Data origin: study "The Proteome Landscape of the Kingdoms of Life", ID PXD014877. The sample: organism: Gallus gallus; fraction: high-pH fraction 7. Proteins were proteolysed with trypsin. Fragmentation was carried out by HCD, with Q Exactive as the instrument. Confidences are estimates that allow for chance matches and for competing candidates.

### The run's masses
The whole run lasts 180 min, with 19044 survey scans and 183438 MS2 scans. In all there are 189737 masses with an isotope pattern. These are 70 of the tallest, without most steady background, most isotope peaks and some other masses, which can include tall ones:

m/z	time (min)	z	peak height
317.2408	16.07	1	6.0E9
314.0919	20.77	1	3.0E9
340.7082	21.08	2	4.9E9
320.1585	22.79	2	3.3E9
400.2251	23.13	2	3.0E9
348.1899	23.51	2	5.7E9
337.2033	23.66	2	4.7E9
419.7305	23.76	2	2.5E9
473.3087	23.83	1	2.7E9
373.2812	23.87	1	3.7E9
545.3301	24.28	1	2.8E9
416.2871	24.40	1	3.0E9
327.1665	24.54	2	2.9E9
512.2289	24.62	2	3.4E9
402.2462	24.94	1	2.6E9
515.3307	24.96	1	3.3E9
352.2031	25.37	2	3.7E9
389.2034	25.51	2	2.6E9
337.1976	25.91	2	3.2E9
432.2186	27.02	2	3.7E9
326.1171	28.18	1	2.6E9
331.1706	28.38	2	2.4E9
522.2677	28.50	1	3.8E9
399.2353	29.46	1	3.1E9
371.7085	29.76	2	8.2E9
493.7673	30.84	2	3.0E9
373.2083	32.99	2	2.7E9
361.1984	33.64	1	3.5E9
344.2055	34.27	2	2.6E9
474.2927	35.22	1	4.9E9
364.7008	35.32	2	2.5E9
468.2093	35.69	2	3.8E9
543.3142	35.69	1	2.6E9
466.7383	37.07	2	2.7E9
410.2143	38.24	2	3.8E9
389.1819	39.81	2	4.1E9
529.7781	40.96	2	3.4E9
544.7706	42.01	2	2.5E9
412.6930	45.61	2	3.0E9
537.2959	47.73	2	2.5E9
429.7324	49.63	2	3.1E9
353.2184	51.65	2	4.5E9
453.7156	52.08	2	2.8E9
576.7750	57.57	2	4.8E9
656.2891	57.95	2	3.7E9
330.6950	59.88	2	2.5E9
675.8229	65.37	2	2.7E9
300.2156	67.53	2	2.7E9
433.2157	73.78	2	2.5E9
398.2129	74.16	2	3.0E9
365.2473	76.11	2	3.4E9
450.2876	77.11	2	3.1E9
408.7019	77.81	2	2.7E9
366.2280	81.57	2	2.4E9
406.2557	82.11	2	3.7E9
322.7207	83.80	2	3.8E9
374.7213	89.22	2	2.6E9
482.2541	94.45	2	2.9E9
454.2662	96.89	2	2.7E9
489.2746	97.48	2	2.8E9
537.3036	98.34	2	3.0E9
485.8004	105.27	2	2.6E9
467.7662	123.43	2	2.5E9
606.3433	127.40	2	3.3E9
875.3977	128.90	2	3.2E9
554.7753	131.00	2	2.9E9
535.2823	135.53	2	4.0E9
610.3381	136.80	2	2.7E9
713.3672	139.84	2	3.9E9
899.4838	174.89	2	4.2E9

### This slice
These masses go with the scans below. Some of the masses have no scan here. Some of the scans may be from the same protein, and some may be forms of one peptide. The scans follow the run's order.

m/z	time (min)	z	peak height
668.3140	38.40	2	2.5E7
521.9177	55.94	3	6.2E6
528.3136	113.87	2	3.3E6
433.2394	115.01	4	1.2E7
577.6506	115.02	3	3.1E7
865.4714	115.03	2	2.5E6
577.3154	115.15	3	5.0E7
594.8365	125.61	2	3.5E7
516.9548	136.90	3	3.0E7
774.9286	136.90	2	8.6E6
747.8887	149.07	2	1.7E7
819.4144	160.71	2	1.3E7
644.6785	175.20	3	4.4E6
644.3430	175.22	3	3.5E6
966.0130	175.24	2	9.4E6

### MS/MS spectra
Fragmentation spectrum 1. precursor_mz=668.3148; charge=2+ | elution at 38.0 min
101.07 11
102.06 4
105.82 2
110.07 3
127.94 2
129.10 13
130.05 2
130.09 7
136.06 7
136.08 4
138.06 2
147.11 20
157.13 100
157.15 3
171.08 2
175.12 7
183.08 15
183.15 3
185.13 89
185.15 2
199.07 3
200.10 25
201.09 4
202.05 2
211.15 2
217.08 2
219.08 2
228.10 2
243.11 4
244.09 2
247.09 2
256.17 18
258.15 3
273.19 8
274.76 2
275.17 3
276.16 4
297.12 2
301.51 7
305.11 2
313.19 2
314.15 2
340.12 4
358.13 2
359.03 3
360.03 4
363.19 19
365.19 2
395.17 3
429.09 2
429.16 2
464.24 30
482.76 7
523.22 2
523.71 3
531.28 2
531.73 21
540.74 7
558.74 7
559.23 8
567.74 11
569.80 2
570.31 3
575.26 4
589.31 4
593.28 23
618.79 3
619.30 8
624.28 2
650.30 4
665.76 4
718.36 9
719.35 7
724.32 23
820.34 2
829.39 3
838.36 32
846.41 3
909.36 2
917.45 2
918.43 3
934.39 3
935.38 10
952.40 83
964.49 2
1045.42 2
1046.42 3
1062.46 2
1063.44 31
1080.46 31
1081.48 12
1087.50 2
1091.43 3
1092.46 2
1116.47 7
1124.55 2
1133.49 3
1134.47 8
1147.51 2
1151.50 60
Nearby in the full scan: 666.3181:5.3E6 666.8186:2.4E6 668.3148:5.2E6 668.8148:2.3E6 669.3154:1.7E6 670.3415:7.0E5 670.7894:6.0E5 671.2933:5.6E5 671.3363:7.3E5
First choice: ALAQNNMETSEK (high)
Protein: Rap1 GTPase-GDP dissociation stimulator 1 (RCJMB04_7d16, Q5ZL86)
Labelled peaks:
- 147.11: y1
- 276.16: y2
- 363.19: y3
- 464.24: y4
- 593.28: y5
- 724.32: y6
- 838.36: y7
- 952.40: y8
- 1080.46: y9
- 540.74: y9++
- 1151.50: y10
- 185.13: b2
- 256.17: b3
- 129.10: y1-H2O
- 130.09: y1-NH3
- 258.15: y2-H2O
- 575.26: y5-H2O
- 934.39: y8-H2O
- 935.38: y8-NH3
- 1062.46: y9-H2O
- 1063.44: y9-NH3
- 531.73: y9-H2O++
- 1133.49: y10-H2O
- 1134.47: y10-NH3
- 567.74: y10-NH3++
- 624.28: y11-NH3++
- 157.13: a2
- 199.07: internal SE-H2O
- 200.10: internal AQ
- 217.08: internal SE
- 243.11: internal QN
- 313.19: internal LAQ
- 314.15: internal AQN
- 101.07: immonium Q
- 102.06: immonium E

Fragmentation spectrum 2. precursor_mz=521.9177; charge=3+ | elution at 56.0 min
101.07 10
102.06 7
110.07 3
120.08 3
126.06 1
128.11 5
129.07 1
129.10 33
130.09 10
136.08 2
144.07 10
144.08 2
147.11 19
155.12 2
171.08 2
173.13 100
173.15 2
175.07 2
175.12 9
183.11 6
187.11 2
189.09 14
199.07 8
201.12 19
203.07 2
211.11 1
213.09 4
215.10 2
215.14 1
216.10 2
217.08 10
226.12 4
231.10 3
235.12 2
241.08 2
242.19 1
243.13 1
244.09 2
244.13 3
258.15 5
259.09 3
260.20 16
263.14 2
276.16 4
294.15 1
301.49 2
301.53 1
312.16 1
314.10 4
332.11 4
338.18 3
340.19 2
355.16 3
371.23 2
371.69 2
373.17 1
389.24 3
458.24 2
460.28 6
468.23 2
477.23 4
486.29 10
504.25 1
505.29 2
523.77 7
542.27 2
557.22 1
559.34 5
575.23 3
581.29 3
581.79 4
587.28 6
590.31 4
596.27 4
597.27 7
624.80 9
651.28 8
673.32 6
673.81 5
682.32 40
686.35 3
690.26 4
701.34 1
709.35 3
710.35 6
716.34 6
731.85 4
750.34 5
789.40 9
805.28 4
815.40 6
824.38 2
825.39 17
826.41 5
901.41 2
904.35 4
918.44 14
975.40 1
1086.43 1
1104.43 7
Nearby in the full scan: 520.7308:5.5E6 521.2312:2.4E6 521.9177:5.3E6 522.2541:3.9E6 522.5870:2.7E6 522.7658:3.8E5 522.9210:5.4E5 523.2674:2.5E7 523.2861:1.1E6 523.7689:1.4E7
First choice: TVDSDKEDDVAELK (high)
Protein: Rap1 GTPase-GDP dissociation stimulator 1 (RCJMB04_7d16, Q5ZL86)
Labelled peaks:
- 147.11: y1
- 260.20: y2
- 389.24: y3
- 460.28: y4
- 559.34: y5
- 789.40: y7
- 918.44: y8
- 523.77: y9++
- 581.29: y10++
- 624.80: y11++
- 682.32: y12++
- 731.85: y13++
- 201.12: b2
- 129.10: y1-H2O
- 130.09: y1-NH3
- 242.19: y2-H2O
- 371.23: y3-H2O
- 901.41: y8-NH3
- 673.32: y12-H2O++
- 673.81: y12-NH3++
- 183.11: b2-H2O
- 173.13: a2
- 175.07: internal DS-CO
- 187.11: internal VD-CO
- 203.07: internal DS
- 215.10: internal VD
- 215.14: internal EL-CO
- 243.13: internal EL
- 244.13: internal DK
- 258.15: internal KE
- 355.16: internal DKE-H2O
- 373.17: internal DKE
- 102.06: immonium E
- 581.79: y10++ 13C

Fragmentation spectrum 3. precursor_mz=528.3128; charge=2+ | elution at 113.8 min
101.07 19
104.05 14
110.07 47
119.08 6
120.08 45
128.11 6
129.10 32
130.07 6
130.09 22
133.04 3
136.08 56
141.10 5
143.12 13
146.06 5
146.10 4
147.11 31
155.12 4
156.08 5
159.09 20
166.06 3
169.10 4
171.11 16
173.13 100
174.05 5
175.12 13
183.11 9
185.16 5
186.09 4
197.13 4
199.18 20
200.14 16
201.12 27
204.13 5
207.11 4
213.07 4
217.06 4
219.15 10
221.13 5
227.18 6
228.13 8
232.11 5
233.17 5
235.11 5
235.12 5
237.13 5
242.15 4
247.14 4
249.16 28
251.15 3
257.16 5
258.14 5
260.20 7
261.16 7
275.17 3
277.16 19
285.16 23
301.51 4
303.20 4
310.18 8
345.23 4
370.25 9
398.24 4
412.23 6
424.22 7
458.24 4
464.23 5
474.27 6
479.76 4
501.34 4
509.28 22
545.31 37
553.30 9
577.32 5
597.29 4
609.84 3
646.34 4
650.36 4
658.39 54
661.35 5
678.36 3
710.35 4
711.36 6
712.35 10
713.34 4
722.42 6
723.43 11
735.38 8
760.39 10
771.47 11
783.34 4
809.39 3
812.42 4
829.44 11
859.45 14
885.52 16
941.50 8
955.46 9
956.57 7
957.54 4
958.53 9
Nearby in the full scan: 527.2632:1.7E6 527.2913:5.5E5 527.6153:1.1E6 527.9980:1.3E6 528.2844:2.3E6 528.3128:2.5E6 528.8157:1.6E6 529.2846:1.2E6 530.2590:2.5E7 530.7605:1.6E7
First choice: VANIIAEVAR (fairly high); or IGNILAEGLR (very low)
More than one peptide fits the precursor and some of the fragments.
Protein: Rap1 GTPase-GDP dissociation stimulator 1 (RCJMB04_7d16, Q5ZL86)
Labelled peaks (first sequence):
- 175.12: y1
- 345.23: y3
- 474.27: y4
- 545.31: y5
- 658.39: y6
- 771.47: y7
- 885.52: y8
- 171.11: b2
- 285.16: b3
- 398.24: b4
- 143.12: a2
- 257.16: a3
- 370.25: a4

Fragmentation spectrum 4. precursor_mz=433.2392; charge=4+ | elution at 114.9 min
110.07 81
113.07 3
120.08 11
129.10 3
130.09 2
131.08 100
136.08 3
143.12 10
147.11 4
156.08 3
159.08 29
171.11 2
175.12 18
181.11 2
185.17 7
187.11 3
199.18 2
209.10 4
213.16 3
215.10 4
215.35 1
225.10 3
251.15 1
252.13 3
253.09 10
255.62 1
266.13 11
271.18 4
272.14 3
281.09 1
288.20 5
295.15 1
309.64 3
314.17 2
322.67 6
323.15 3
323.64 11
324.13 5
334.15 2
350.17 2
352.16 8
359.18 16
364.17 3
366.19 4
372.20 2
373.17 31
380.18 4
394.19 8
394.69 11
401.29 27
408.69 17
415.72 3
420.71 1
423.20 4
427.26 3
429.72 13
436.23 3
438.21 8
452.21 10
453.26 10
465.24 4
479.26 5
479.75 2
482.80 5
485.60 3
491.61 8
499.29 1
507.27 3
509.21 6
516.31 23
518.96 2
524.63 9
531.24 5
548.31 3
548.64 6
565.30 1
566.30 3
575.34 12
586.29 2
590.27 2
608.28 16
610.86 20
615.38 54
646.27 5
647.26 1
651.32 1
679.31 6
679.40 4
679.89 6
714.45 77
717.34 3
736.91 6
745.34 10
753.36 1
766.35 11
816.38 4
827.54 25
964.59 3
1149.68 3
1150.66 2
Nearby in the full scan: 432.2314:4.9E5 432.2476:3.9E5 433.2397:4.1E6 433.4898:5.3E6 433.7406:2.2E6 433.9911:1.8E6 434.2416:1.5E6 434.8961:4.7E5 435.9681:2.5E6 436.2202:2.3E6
First choice: SAVDHAGGAHIVVDLIR (high)
Protein: Rap1 GTPase-GDP dissociation stimulator 1 (RCJMB04_7d16, Q5ZL86)
Labelled peaks:
- 175.12: y1
- 288.20: y2
- 401.29: y3
- 516.31: y4
- 615.38: y5
- 714.45: y6
- 827.54: y7
- 964.59: y8
- 482.80: y8++
- 1149.68: y11
- 575.34: y11++
- 610.86: y12++
- 453.26: y13+++
- 736.91: y14++
- 491.61: y14+++
- 524.63: y15+++
- 548.31: y16+++
- 159.08: b2
- 373.17: b4
- 255.62: b5++
- 766.35: b9
- 452.21: b10++
- 271.18: y2-NH3
- 499.29: y4-NH3
- 131.08: a2
- 143.12: internal AV-CO
- 171.11: internal AV
- 181.11: internal HA-CO
- 185.17: internal IV-CO
- 187.11: internal VD-CO
- 209.10: internal HA
- 213.16: internal IV
- 215.10: internal VD
- 225.10: internal DH-CO
- 251.15: internal HI
- 253.09: internal DH
- 266.13: internal HAG
- 314.17: internal VVD
- 323.15: internal HAGG
- 352.16: internal VDH
- 423.20: internal AVDH
- 427.26: internal IVVD
- 110.07: immonium H
- 548.64: y16+++ 13C

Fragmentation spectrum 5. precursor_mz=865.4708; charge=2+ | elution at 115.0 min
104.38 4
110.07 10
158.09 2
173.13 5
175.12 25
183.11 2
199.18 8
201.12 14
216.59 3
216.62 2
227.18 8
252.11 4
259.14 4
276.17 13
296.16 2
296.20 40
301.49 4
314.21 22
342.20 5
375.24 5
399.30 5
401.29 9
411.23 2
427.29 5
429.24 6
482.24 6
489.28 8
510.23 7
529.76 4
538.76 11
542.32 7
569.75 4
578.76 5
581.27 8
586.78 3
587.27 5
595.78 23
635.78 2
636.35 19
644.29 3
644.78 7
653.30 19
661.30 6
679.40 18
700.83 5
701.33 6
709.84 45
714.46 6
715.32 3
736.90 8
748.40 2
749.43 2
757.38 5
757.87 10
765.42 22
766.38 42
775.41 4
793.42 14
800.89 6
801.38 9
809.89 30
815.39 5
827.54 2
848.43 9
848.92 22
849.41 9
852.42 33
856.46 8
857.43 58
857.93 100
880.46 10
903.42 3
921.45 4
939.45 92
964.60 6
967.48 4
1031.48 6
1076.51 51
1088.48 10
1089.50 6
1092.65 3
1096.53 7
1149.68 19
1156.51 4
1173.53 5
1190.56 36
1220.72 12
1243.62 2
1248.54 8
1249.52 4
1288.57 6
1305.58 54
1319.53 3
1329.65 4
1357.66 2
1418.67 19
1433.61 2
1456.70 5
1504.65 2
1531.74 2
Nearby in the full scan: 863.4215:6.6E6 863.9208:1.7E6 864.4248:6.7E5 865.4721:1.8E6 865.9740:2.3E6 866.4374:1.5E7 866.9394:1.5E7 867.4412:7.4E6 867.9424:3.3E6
The same neutral mass as scan 4, in a different charge state and at about the same time. The peaks in common include scan 4's y1, y3, y6, y7, y8, y11 and y14++.
First choice: SAVDHAGGAHIVVDLIR (fairly high)
Protein: Rap1 GTPase-GDP dissociation stimulator 1 (RCJMB04_7d16, Q5ZL86)
Labelled peaks:
- 175.12: y1
- 401.29: y3
- 714.46: y6
- 827.54: y7
- 964.60: y8
- 1092.65: y10
- 1149.68: y11
- 1220.72: y12
- 679.40: y13++
- 736.90: y14++
- 510.23: b5
- 581.27: b6
- 903.42: b10
- 1329.65: b14
- 158.09: y1-NH3
- 482.24: a5
- 856.46: parent-H2O++
- 110.07: immonium H
Probable co-eluting peptide: LSLLDNHSSEFNVTR, 2+, precursor 866.44. Ions: b2 201.12, y2 276.17, b3 314.21, y3 375.24, b4 427.29, y4 489.28, b5 542.32, y5 636.35, b7 793.42, y7 852.42, b8 880.46, y8 939.45, b9 967.48, y9 1076.51, b10 1096.53, y10 1190.56, y11 1305.58, y12 1418.67, b13 1456.70

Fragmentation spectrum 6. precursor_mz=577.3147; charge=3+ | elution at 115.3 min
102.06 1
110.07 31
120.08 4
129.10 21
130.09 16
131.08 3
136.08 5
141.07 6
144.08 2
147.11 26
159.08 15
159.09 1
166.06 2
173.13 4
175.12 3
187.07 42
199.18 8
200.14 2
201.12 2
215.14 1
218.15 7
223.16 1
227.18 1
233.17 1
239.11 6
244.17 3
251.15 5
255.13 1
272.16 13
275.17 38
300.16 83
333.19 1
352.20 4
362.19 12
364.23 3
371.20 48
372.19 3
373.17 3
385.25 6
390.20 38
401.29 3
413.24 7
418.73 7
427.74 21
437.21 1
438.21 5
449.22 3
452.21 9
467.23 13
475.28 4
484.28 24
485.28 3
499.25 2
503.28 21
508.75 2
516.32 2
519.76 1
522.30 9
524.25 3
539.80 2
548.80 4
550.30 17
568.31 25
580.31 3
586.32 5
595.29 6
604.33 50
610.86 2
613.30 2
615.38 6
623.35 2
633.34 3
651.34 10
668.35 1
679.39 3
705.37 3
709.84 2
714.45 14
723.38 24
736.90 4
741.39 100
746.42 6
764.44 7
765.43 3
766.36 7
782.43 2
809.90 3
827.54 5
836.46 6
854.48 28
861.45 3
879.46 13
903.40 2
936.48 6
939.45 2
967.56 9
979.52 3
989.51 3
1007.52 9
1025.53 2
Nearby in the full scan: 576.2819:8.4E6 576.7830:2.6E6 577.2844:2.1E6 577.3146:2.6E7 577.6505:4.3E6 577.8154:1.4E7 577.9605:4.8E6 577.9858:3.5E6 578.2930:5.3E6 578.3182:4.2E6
The same neutral mass as scan 5, in a different charge state and at about the same time. Recurring here: that scan's b10, y1, y3, y6, y7, y13++ and y14++.
First choice: SAVDHAGGAHIVVDLIR (fairly high)
Protein: Rap1 GTPase-GDP dissociation stimulator 1 (RCJMB04_7d16, Q5ZL86)
Labelled peaks:
- 175.12: y1
- 401.29: y3
- 516.32: y4
- 615.38: y5
- 714.45: y6
- 827.54: y7
- 610.86: y12++
- 679.39: y13++
- 736.90: y14++
- 159.08: b2
- 373.17: b4
- 766.36: b9
- 903.40: b10
- 452.21: b10++
- 508.75: b11++
- 141.07: b2-H2O
- 131.08: a2
- 110.07: immonium H

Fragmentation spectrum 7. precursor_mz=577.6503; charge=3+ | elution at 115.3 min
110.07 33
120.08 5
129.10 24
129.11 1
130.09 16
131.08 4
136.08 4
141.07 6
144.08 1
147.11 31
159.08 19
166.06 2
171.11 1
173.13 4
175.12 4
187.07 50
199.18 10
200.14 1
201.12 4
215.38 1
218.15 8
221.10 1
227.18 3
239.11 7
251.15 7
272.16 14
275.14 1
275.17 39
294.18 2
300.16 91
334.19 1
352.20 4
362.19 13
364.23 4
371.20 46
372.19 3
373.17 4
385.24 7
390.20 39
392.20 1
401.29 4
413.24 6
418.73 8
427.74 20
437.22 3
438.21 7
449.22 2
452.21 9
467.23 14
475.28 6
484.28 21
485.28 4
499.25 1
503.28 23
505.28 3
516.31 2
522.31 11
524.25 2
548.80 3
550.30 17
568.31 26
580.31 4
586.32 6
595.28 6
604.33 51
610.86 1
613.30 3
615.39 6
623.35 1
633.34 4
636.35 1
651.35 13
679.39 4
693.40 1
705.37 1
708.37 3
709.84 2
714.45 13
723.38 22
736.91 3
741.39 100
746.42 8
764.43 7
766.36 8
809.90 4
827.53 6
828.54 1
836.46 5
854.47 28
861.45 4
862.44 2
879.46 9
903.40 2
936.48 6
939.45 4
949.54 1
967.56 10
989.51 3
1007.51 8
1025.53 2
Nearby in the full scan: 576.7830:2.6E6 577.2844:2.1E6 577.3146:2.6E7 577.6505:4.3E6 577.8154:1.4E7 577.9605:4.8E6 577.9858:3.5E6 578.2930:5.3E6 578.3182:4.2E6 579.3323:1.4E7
First choice: SAVDHAGGAHIVVDLIR isolated at M+1 (fairly high)
Protein: Rap1 GTPase-GDP dissociation stimulator 1 (RCJMB04_7d16, Q5ZL86)
Labelled peaks:
- 175.12: y1
- 401.29: y3
- 516.31: y4
- 615.39: y5
- 714.45: y6
- 827.53: y7
- 610.86: y12++
- 679.39: y13++
- 736.91: y14++
- 159.08: b2
- 373.17: b4
- 766.36: b9
- 903.40: b10
- 452.21: b10++
- 141.07: b2-H2O
- 131.08: a2
- 110.07: immonium H
- 129.11: immonium R

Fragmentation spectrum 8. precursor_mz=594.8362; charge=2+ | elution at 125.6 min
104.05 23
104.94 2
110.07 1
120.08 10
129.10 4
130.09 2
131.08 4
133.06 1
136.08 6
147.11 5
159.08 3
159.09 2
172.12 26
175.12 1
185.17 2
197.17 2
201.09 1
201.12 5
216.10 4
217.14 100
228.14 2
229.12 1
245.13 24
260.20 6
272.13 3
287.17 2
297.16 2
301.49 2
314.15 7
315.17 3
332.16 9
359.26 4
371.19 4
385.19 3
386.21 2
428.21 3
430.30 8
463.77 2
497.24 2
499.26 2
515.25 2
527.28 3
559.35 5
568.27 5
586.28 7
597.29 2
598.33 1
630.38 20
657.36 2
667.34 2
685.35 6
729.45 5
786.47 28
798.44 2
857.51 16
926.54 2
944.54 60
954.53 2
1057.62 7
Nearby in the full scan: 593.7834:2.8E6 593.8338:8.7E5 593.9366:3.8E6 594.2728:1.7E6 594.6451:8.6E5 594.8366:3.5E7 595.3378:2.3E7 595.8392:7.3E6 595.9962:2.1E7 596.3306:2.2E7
First choice: MLSAGVAEAVLK (high)
Protein: Rap1 GTPase-GDP dissociation stimulator 1 (RCJMB04_7d16, Q5ZL86)
Labelled peaks:
- 147.11: y1
- 260.20: y2
- 359.26: y3
- 430.30: y4
- 630.38: y6
- 729.45: y7
- 786.47: y8
- 857.51: y9
- 944.54: y10
- 1057.62: y11
- 245.13: b2
- 332.16: b3
- 129.10: y1-H2O
- 130.09: y1-NH3
- 926.54: y10-H2O
- 463.77: y10-H2O++
- 314.15: b3-H2O
- 385.19: b4-H2O
- 217.14: a2
- 131.08: internal SA-CO
- 159.08: internal SA
- 201.09: internal AE
- 201.12: internal LS
- 216.10: internal SAG
- 228.14: internal AGV
- 272.13: internal AEA
- 315.17: internal SAGV
- 371.19: internal VAEA
- 104.05: immonium M

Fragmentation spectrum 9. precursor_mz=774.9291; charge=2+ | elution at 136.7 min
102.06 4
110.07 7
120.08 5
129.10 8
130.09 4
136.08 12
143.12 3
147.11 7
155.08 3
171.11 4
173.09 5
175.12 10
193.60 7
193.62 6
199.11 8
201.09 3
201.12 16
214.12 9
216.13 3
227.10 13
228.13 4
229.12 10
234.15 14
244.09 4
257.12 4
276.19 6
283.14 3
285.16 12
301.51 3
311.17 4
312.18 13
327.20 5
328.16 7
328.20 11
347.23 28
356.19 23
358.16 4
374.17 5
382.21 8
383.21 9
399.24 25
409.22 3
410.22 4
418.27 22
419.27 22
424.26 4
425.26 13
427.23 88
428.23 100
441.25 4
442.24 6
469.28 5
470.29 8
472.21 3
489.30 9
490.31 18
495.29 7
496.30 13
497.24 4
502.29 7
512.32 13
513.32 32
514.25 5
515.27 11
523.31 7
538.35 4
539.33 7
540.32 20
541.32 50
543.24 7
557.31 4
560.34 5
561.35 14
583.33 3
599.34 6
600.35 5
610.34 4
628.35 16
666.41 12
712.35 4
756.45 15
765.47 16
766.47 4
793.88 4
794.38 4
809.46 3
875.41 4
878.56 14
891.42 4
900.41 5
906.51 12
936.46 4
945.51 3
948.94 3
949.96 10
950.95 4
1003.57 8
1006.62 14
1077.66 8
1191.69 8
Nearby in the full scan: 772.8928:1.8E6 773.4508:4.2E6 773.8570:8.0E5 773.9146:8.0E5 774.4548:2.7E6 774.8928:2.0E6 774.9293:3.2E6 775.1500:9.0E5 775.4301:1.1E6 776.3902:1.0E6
First choice: DLENAQLVQILHR (high)
Protein: Rap1 GTPase-GDP dissociation stimulator 1 (RCJMB04_7d16, Q5ZL86)
Labelled peaks:
- 175.12: y1
- 312.18: y2
- 425.26: y3
- 538.35: y4
- 666.41: y5
- 765.47: y6
- 878.56: y7
- 1006.62: y8
- 1077.66: y9
- 539.33: y9++
- 1191.69: y10
- 229.12: b2
- 358.16: b3
- 472.21: b4
- 543.24: b5
- 495.29: y8-NH3++
- 201.12: a2
- 102.06: immonium E
- 110.07: immonium H

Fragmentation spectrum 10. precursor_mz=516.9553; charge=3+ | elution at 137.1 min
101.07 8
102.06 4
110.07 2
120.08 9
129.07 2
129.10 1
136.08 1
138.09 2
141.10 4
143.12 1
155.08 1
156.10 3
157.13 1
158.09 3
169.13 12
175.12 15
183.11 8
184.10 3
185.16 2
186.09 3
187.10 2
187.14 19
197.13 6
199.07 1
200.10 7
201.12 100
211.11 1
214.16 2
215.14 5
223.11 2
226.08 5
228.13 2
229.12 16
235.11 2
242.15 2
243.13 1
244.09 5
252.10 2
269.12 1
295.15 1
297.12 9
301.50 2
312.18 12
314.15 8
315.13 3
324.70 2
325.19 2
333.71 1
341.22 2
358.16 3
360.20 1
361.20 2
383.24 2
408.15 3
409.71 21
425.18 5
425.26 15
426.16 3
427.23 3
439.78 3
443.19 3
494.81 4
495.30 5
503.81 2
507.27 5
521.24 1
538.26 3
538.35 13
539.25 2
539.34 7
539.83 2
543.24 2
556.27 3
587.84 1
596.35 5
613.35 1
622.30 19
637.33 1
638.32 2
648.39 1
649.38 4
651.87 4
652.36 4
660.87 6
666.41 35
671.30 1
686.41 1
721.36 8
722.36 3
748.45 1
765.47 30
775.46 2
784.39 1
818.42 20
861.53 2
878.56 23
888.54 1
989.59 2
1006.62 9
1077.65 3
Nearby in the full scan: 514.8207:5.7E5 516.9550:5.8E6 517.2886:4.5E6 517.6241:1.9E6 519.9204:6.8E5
The same neutral mass as scan 9, at another charge and at about the same time. Shared peaks include that scan's y2, y3, y4, y5, y6, y7, y8 and y9.
First choice: DLENAQLVQILHR (high)
Protein: Rap1 GTPase-GDP dissociation stimulator 1 (RCJMB04_7d16, Q5ZL86)
Labelled peaks:
- 175.12: y1
- 312.18: y2
- 425.26: y3
- 538.35: y4
- 666.41: y5
- 333.71: y5++
- 765.47: y6
- 383.24: y6++
- 878.56: y7
- 439.78: y7++
- 1006.62: y8
- 503.81: y8++
- 1077.65: y9
- 596.35: y10++
- 660.87: y11++
- 229.12: b2
- 358.16: b3
- 543.24: b5
- 671.30: b6
- 784.39: b7
- 158.09: y1-NH3
- 295.15: y2-NH3
- 649.38: y5-NH3
- 325.19: y5-NH3++
- 748.45: y6-NH3
- 861.53: y7-NH3
- 989.59: y8-NH3
- 495.30: y8-NH3++
- 587.84: y10-NH3++
- 651.87: y11-H2O++
- 652.36: y11-NH3++
- 211.11: b2-H2O
- 201.12: a2
- 186.09: internal NA
- 200.10: internal AQ
- 214.16: internal QL-CO
- 215.14: internal LE-CO
- 226.08: internal EN-H2O
- 228.13: internal VQ
- 242.15: internal QL
- 243.13: internal LE
- 244.09: internal EN
- 314.15: internal NAQ
- 341.22: internal QLV
- 427.23: internal NAQL
- 443.19: internal ENAQ
- 101.07: immonium Q
- 102.06: immonium E
- 110.07: immonium H

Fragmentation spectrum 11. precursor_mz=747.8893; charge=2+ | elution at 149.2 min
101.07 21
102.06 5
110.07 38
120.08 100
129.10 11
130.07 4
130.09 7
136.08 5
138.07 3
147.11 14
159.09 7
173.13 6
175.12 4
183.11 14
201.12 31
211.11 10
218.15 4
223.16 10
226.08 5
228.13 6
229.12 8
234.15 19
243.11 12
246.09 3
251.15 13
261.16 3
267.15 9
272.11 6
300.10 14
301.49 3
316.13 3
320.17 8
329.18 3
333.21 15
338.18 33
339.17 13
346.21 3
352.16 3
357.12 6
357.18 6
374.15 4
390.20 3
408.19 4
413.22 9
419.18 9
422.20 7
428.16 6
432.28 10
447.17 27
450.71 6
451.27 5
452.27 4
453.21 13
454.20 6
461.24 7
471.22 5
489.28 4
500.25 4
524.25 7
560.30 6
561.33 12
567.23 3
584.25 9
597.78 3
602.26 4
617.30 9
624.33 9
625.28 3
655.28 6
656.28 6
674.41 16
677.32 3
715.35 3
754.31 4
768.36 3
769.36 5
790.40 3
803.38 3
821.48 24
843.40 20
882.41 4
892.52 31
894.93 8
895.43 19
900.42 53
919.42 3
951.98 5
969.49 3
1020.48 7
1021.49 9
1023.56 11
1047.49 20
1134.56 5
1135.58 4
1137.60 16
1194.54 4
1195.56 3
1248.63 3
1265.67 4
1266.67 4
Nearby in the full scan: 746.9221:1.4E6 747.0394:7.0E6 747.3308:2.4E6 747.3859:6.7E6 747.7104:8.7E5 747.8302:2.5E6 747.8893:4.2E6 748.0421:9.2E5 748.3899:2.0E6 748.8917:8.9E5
First choice: EVQNMAFLEVVSK isolated at M+1 (high)
Protein: Rap1 GTPase-GDP dissociation stimulator 1 (RCJMB04_7d16, Q5ZL86)
Labelled peaks:
- 147.11: y1
- 234.15: y2
- 333.21: y3
- 432.28: y4
- 561.33: y5
- 674.41: y6
- 821.48: y7
- 892.52: y8
- 1023.56: y9
- 1137.60: y10
- 1265.67: y11
- 229.12: b2
- 357.18: b3
- 471.22: b4
- 602.26: b5
- 129.10: y1-H2O
- 130.09: y1-NH3
- 1248.63: y11-NH3
- 624.33: y11-H2O++
- 211.11: b2-H2O
- 453.21: b4-H2O
- 454.20: b4-NH3
- 584.25: b5-H2O
- 655.28: b6-H2O
- 102.06: a1
- 201.12: a2
- 329.18: a3
- 228.13: internal VQ
- 243.11: internal QN
- 246.09: internal NM
- 261.16: internal FL
- 374.15: internal QNM
- 390.20: internal FLE
- 489.28: internal FLEV
- 101.07: immonium Q
- 120.08: immonium F
- 1266.67: y11 13C

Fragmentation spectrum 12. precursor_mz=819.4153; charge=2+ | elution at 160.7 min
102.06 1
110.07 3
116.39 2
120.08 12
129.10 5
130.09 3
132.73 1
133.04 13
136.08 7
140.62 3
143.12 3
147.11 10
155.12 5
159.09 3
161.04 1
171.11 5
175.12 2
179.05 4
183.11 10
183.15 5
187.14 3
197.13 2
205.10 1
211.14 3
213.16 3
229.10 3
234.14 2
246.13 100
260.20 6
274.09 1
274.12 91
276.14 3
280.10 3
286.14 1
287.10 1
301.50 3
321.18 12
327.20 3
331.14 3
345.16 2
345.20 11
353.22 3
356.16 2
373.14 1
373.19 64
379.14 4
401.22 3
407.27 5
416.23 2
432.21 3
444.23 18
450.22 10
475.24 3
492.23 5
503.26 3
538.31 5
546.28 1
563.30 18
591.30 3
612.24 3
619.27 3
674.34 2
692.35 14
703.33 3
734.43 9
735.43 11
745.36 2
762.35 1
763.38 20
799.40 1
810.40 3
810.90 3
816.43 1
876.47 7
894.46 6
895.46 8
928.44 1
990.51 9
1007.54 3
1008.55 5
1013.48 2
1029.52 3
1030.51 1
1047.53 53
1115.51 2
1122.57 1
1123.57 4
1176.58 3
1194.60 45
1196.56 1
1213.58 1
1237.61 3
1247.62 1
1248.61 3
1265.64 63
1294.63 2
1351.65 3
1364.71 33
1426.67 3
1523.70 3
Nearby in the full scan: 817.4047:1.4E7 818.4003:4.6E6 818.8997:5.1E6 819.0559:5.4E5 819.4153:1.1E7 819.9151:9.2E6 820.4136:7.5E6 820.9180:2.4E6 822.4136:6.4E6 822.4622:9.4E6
First choice: C[Carbamidomethyl]LVAFGNLAELESSK (high)
Protein: Rap1 GTPase-GDP dissociation stimulator 1 (RCJMB04_7d16, Q5ZL86)
Labelled peaks:
- 147.11: y1
- 234.14: y2
- 321.18: y3
- 450.22: y4
- 563.30: y5
- 692.35: y6
- 763.38: y7
- 876.47: y8
- 990.51: y9
- 1047.53: y10
- 1194.60: y11
- 1265.64: y12
- 1364.71: y13
- 274.12: b2
- 373.19: b3
- 444.23: b4
- 591.30: b5
- 129.10: y1-H2O
- 130.09: y1-NH3
- 432.21: y4-H2O
- 546.28: y5-NH3
- 674.34: y6-H2O
- 1029.52: y10-H2O
- 1030.51: y10-NH3
- 1176.58: y11-H2O
- 1248.61: y12-NH3
- 133.04: a1
- 246.13: a2
- 345.20: a3
- 416.23: a4
- 810.90: parent-NH3++
- 143.12: internal VA-CO
- 171.11: internal VA
- 205.10: internal FG
- 213.16: internal LV
- 276.14: internal AFG
- 102.06: immonium E
- 120.08: immonium F

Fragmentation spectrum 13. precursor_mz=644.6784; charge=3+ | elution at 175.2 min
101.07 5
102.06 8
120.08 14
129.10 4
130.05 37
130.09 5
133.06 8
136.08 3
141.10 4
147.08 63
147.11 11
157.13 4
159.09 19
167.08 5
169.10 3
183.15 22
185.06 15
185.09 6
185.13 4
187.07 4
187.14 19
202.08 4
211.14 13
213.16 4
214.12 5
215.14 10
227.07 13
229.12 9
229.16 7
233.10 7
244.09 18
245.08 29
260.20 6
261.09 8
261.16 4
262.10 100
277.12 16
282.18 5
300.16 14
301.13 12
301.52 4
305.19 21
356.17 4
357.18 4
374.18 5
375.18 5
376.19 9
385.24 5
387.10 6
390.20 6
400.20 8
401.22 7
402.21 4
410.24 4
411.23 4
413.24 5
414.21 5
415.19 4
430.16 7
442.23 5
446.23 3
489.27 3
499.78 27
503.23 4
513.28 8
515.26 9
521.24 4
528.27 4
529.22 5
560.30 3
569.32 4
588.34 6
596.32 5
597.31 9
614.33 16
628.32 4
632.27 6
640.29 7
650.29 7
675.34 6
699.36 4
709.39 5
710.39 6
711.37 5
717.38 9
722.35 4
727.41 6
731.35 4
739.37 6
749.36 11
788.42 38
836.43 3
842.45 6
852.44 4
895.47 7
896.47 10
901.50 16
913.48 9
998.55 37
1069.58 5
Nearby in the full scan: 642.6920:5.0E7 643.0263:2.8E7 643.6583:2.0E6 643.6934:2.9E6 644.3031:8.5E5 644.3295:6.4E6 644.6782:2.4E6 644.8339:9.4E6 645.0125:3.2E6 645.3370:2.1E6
First choice: EMIFEVLAPLAENDVIK isolated at M+1 (high)
Protein: Rap1 GTPase-GDP dissociation stimulator 1 (RCJMB04_7d16, Q5ZL86)
Labelled peaks:
- 147.11: y1
- 260.20: y2
- 588.34: y5
- 717.38: y6
- 788.42: y7
- 901.50: y8
- 998.55: y9
- 499.78: y9++
- 1069.58: y10
- 261.09: b2
- 374.18: b3
- 521.24: b4
- 650.29: b5
- 749.36: b6
- 129.10: y1-H2O
- 130.09: y1-NH3
- 356.17: b3-H2O
- 503.23: b4-H2O
- 632.27: b5-H2O
- 731.35: b6-H2O
- 102.06: a1
- 233.10: a2
- 282.18: internal LAP
- 376.19: internal FEV
- 390.20: internal IFE
- 413.24: internal EVLA
- 430.16: internal AEND
- 442.23: internal NDVI
- 489.27: internal IFEV
- 640.29: internal PLAEND
- 120.08: immonium F

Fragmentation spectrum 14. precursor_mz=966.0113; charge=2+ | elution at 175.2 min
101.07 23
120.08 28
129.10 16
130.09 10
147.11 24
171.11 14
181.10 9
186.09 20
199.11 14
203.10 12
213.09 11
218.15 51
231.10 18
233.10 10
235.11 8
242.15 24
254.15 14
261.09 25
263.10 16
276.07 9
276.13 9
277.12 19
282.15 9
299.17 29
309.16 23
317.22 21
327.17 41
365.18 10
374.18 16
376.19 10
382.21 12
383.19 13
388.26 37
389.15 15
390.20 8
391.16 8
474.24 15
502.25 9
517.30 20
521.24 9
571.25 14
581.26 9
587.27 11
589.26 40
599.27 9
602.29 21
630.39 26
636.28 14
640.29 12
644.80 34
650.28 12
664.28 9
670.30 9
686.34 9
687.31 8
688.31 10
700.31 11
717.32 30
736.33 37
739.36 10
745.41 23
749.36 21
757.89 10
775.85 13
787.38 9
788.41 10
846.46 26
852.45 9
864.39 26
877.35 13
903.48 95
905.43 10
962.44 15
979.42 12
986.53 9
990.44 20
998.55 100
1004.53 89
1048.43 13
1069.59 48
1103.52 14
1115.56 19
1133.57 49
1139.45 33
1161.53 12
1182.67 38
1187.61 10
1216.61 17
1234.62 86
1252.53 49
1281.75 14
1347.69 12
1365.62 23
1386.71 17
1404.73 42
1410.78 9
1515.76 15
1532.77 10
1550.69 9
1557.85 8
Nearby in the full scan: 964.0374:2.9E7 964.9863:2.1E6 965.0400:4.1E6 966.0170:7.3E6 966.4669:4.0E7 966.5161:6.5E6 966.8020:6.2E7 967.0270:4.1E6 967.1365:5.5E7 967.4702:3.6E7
First choice: EMIFEVLAPLAENDVIK (fairly high)
Protein: Rap1 GTPase-GDP dissociation stimulator 1 (RCJMB04_7d16, Q5ZL86)
Labelled peaks:
- 147.11: y1
- 788.41: y7
- 998.55: y9
- 1069.59: y10
- 1182.67: y11
- 1281.75: y12
- 1410.78: y13
- 1557.85: y14
- 261.09: b2
- 374.18: b3
- 521.24: b4
- 650.28: b5
- 749.36: b6
- 129.10: y1-H2O
- 130.09: y1-NH3
- 233.10: a2
- 120.08: immonium F

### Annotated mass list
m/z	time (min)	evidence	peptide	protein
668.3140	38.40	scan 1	ALAQNNMETSEK	Rap1 GTPase-GDP dissociation stimulator 1 (Q5ZL86)
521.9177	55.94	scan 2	TVDSDKEDDVAELK	Rap1 GTPase-GDP dissociation stimulator 1 (Q5ZL86)
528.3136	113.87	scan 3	VANIIAEVAR	Rap1 GTPase-GDP dissociation stimulator 1 (Q5ZL86)
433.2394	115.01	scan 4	SAVDHAGGAHIVVDLIR	Rap1 GTPase-GDP dissociation stimulator 1 (Q5ZL86)
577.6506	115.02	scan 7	SAVDHAGGAHIVVDLIR isolated at M+1	Rap1 GTPase-GDP dissociation stimulator 1 (Q5ZL86)
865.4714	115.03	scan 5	SAVDHAGGAHIVVDLIR	Rap1 GTPase-GDP dissociation stimulator 1 (Q5ZL86)
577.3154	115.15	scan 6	SAVDHAGGAHIVVDLIR	Rap1 GTPase-GDP dissociation stimulator 1 (Q5ZL86)
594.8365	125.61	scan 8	MLSAGVAEAVLK	Rap1 GTPase-GDP dissociation stimulator 1 (Q5ZL86)
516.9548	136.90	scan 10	DLENAQLVQILHR	Rap1 GTPase-GDP dissociation stimulator 1 (Q5ZL86)
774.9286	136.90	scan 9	DLENAQLVQILHR	Rap1 GTPase-GDP dissociation stimulator 1 (Q5ZL86)
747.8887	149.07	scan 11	EVQNMAFLEVVSK isolated at M+1	Rap1 GTPase-GDP dissociation stimulator 1 (Q5ZL86)
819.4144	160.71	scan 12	C[Carbamidomethyl]LVAFGNLAELESSK	Rap1 GTPase-GDP dissociation stimulator 1 (Q5ZL86)
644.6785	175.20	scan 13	EMIFEVLAPLAENDVIK isolated at M+1	Rap1 GTPase-GDP dissociation stimulator 1 (Q5ZL86)
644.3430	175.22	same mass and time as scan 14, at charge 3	EMIFEVLAPLAENDVIK	Rap1 GTPase-GDP dissociation stimulator 1 (Q5ZL86)
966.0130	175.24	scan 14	EMIFEVLAPLAENDVIK	Rap1 GTPase-GDP dissociation stimulator 1 (Q5ZL86)

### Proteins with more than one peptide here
- Scans 1, 2, 3, 4, 5, 6, 7, 8, 9, 10, 11, 12, 13 and 14: 9 peptides of Rap1 GTPase-GDP dissociation stimulator 1 (RCJMB04_7d16, Q5ZL86). These scans cover residues 33-44, 68-77, 125-141, 202-216, 242-258, 277-290, 398-409, 528-540 and 571-583 of its 607 residues.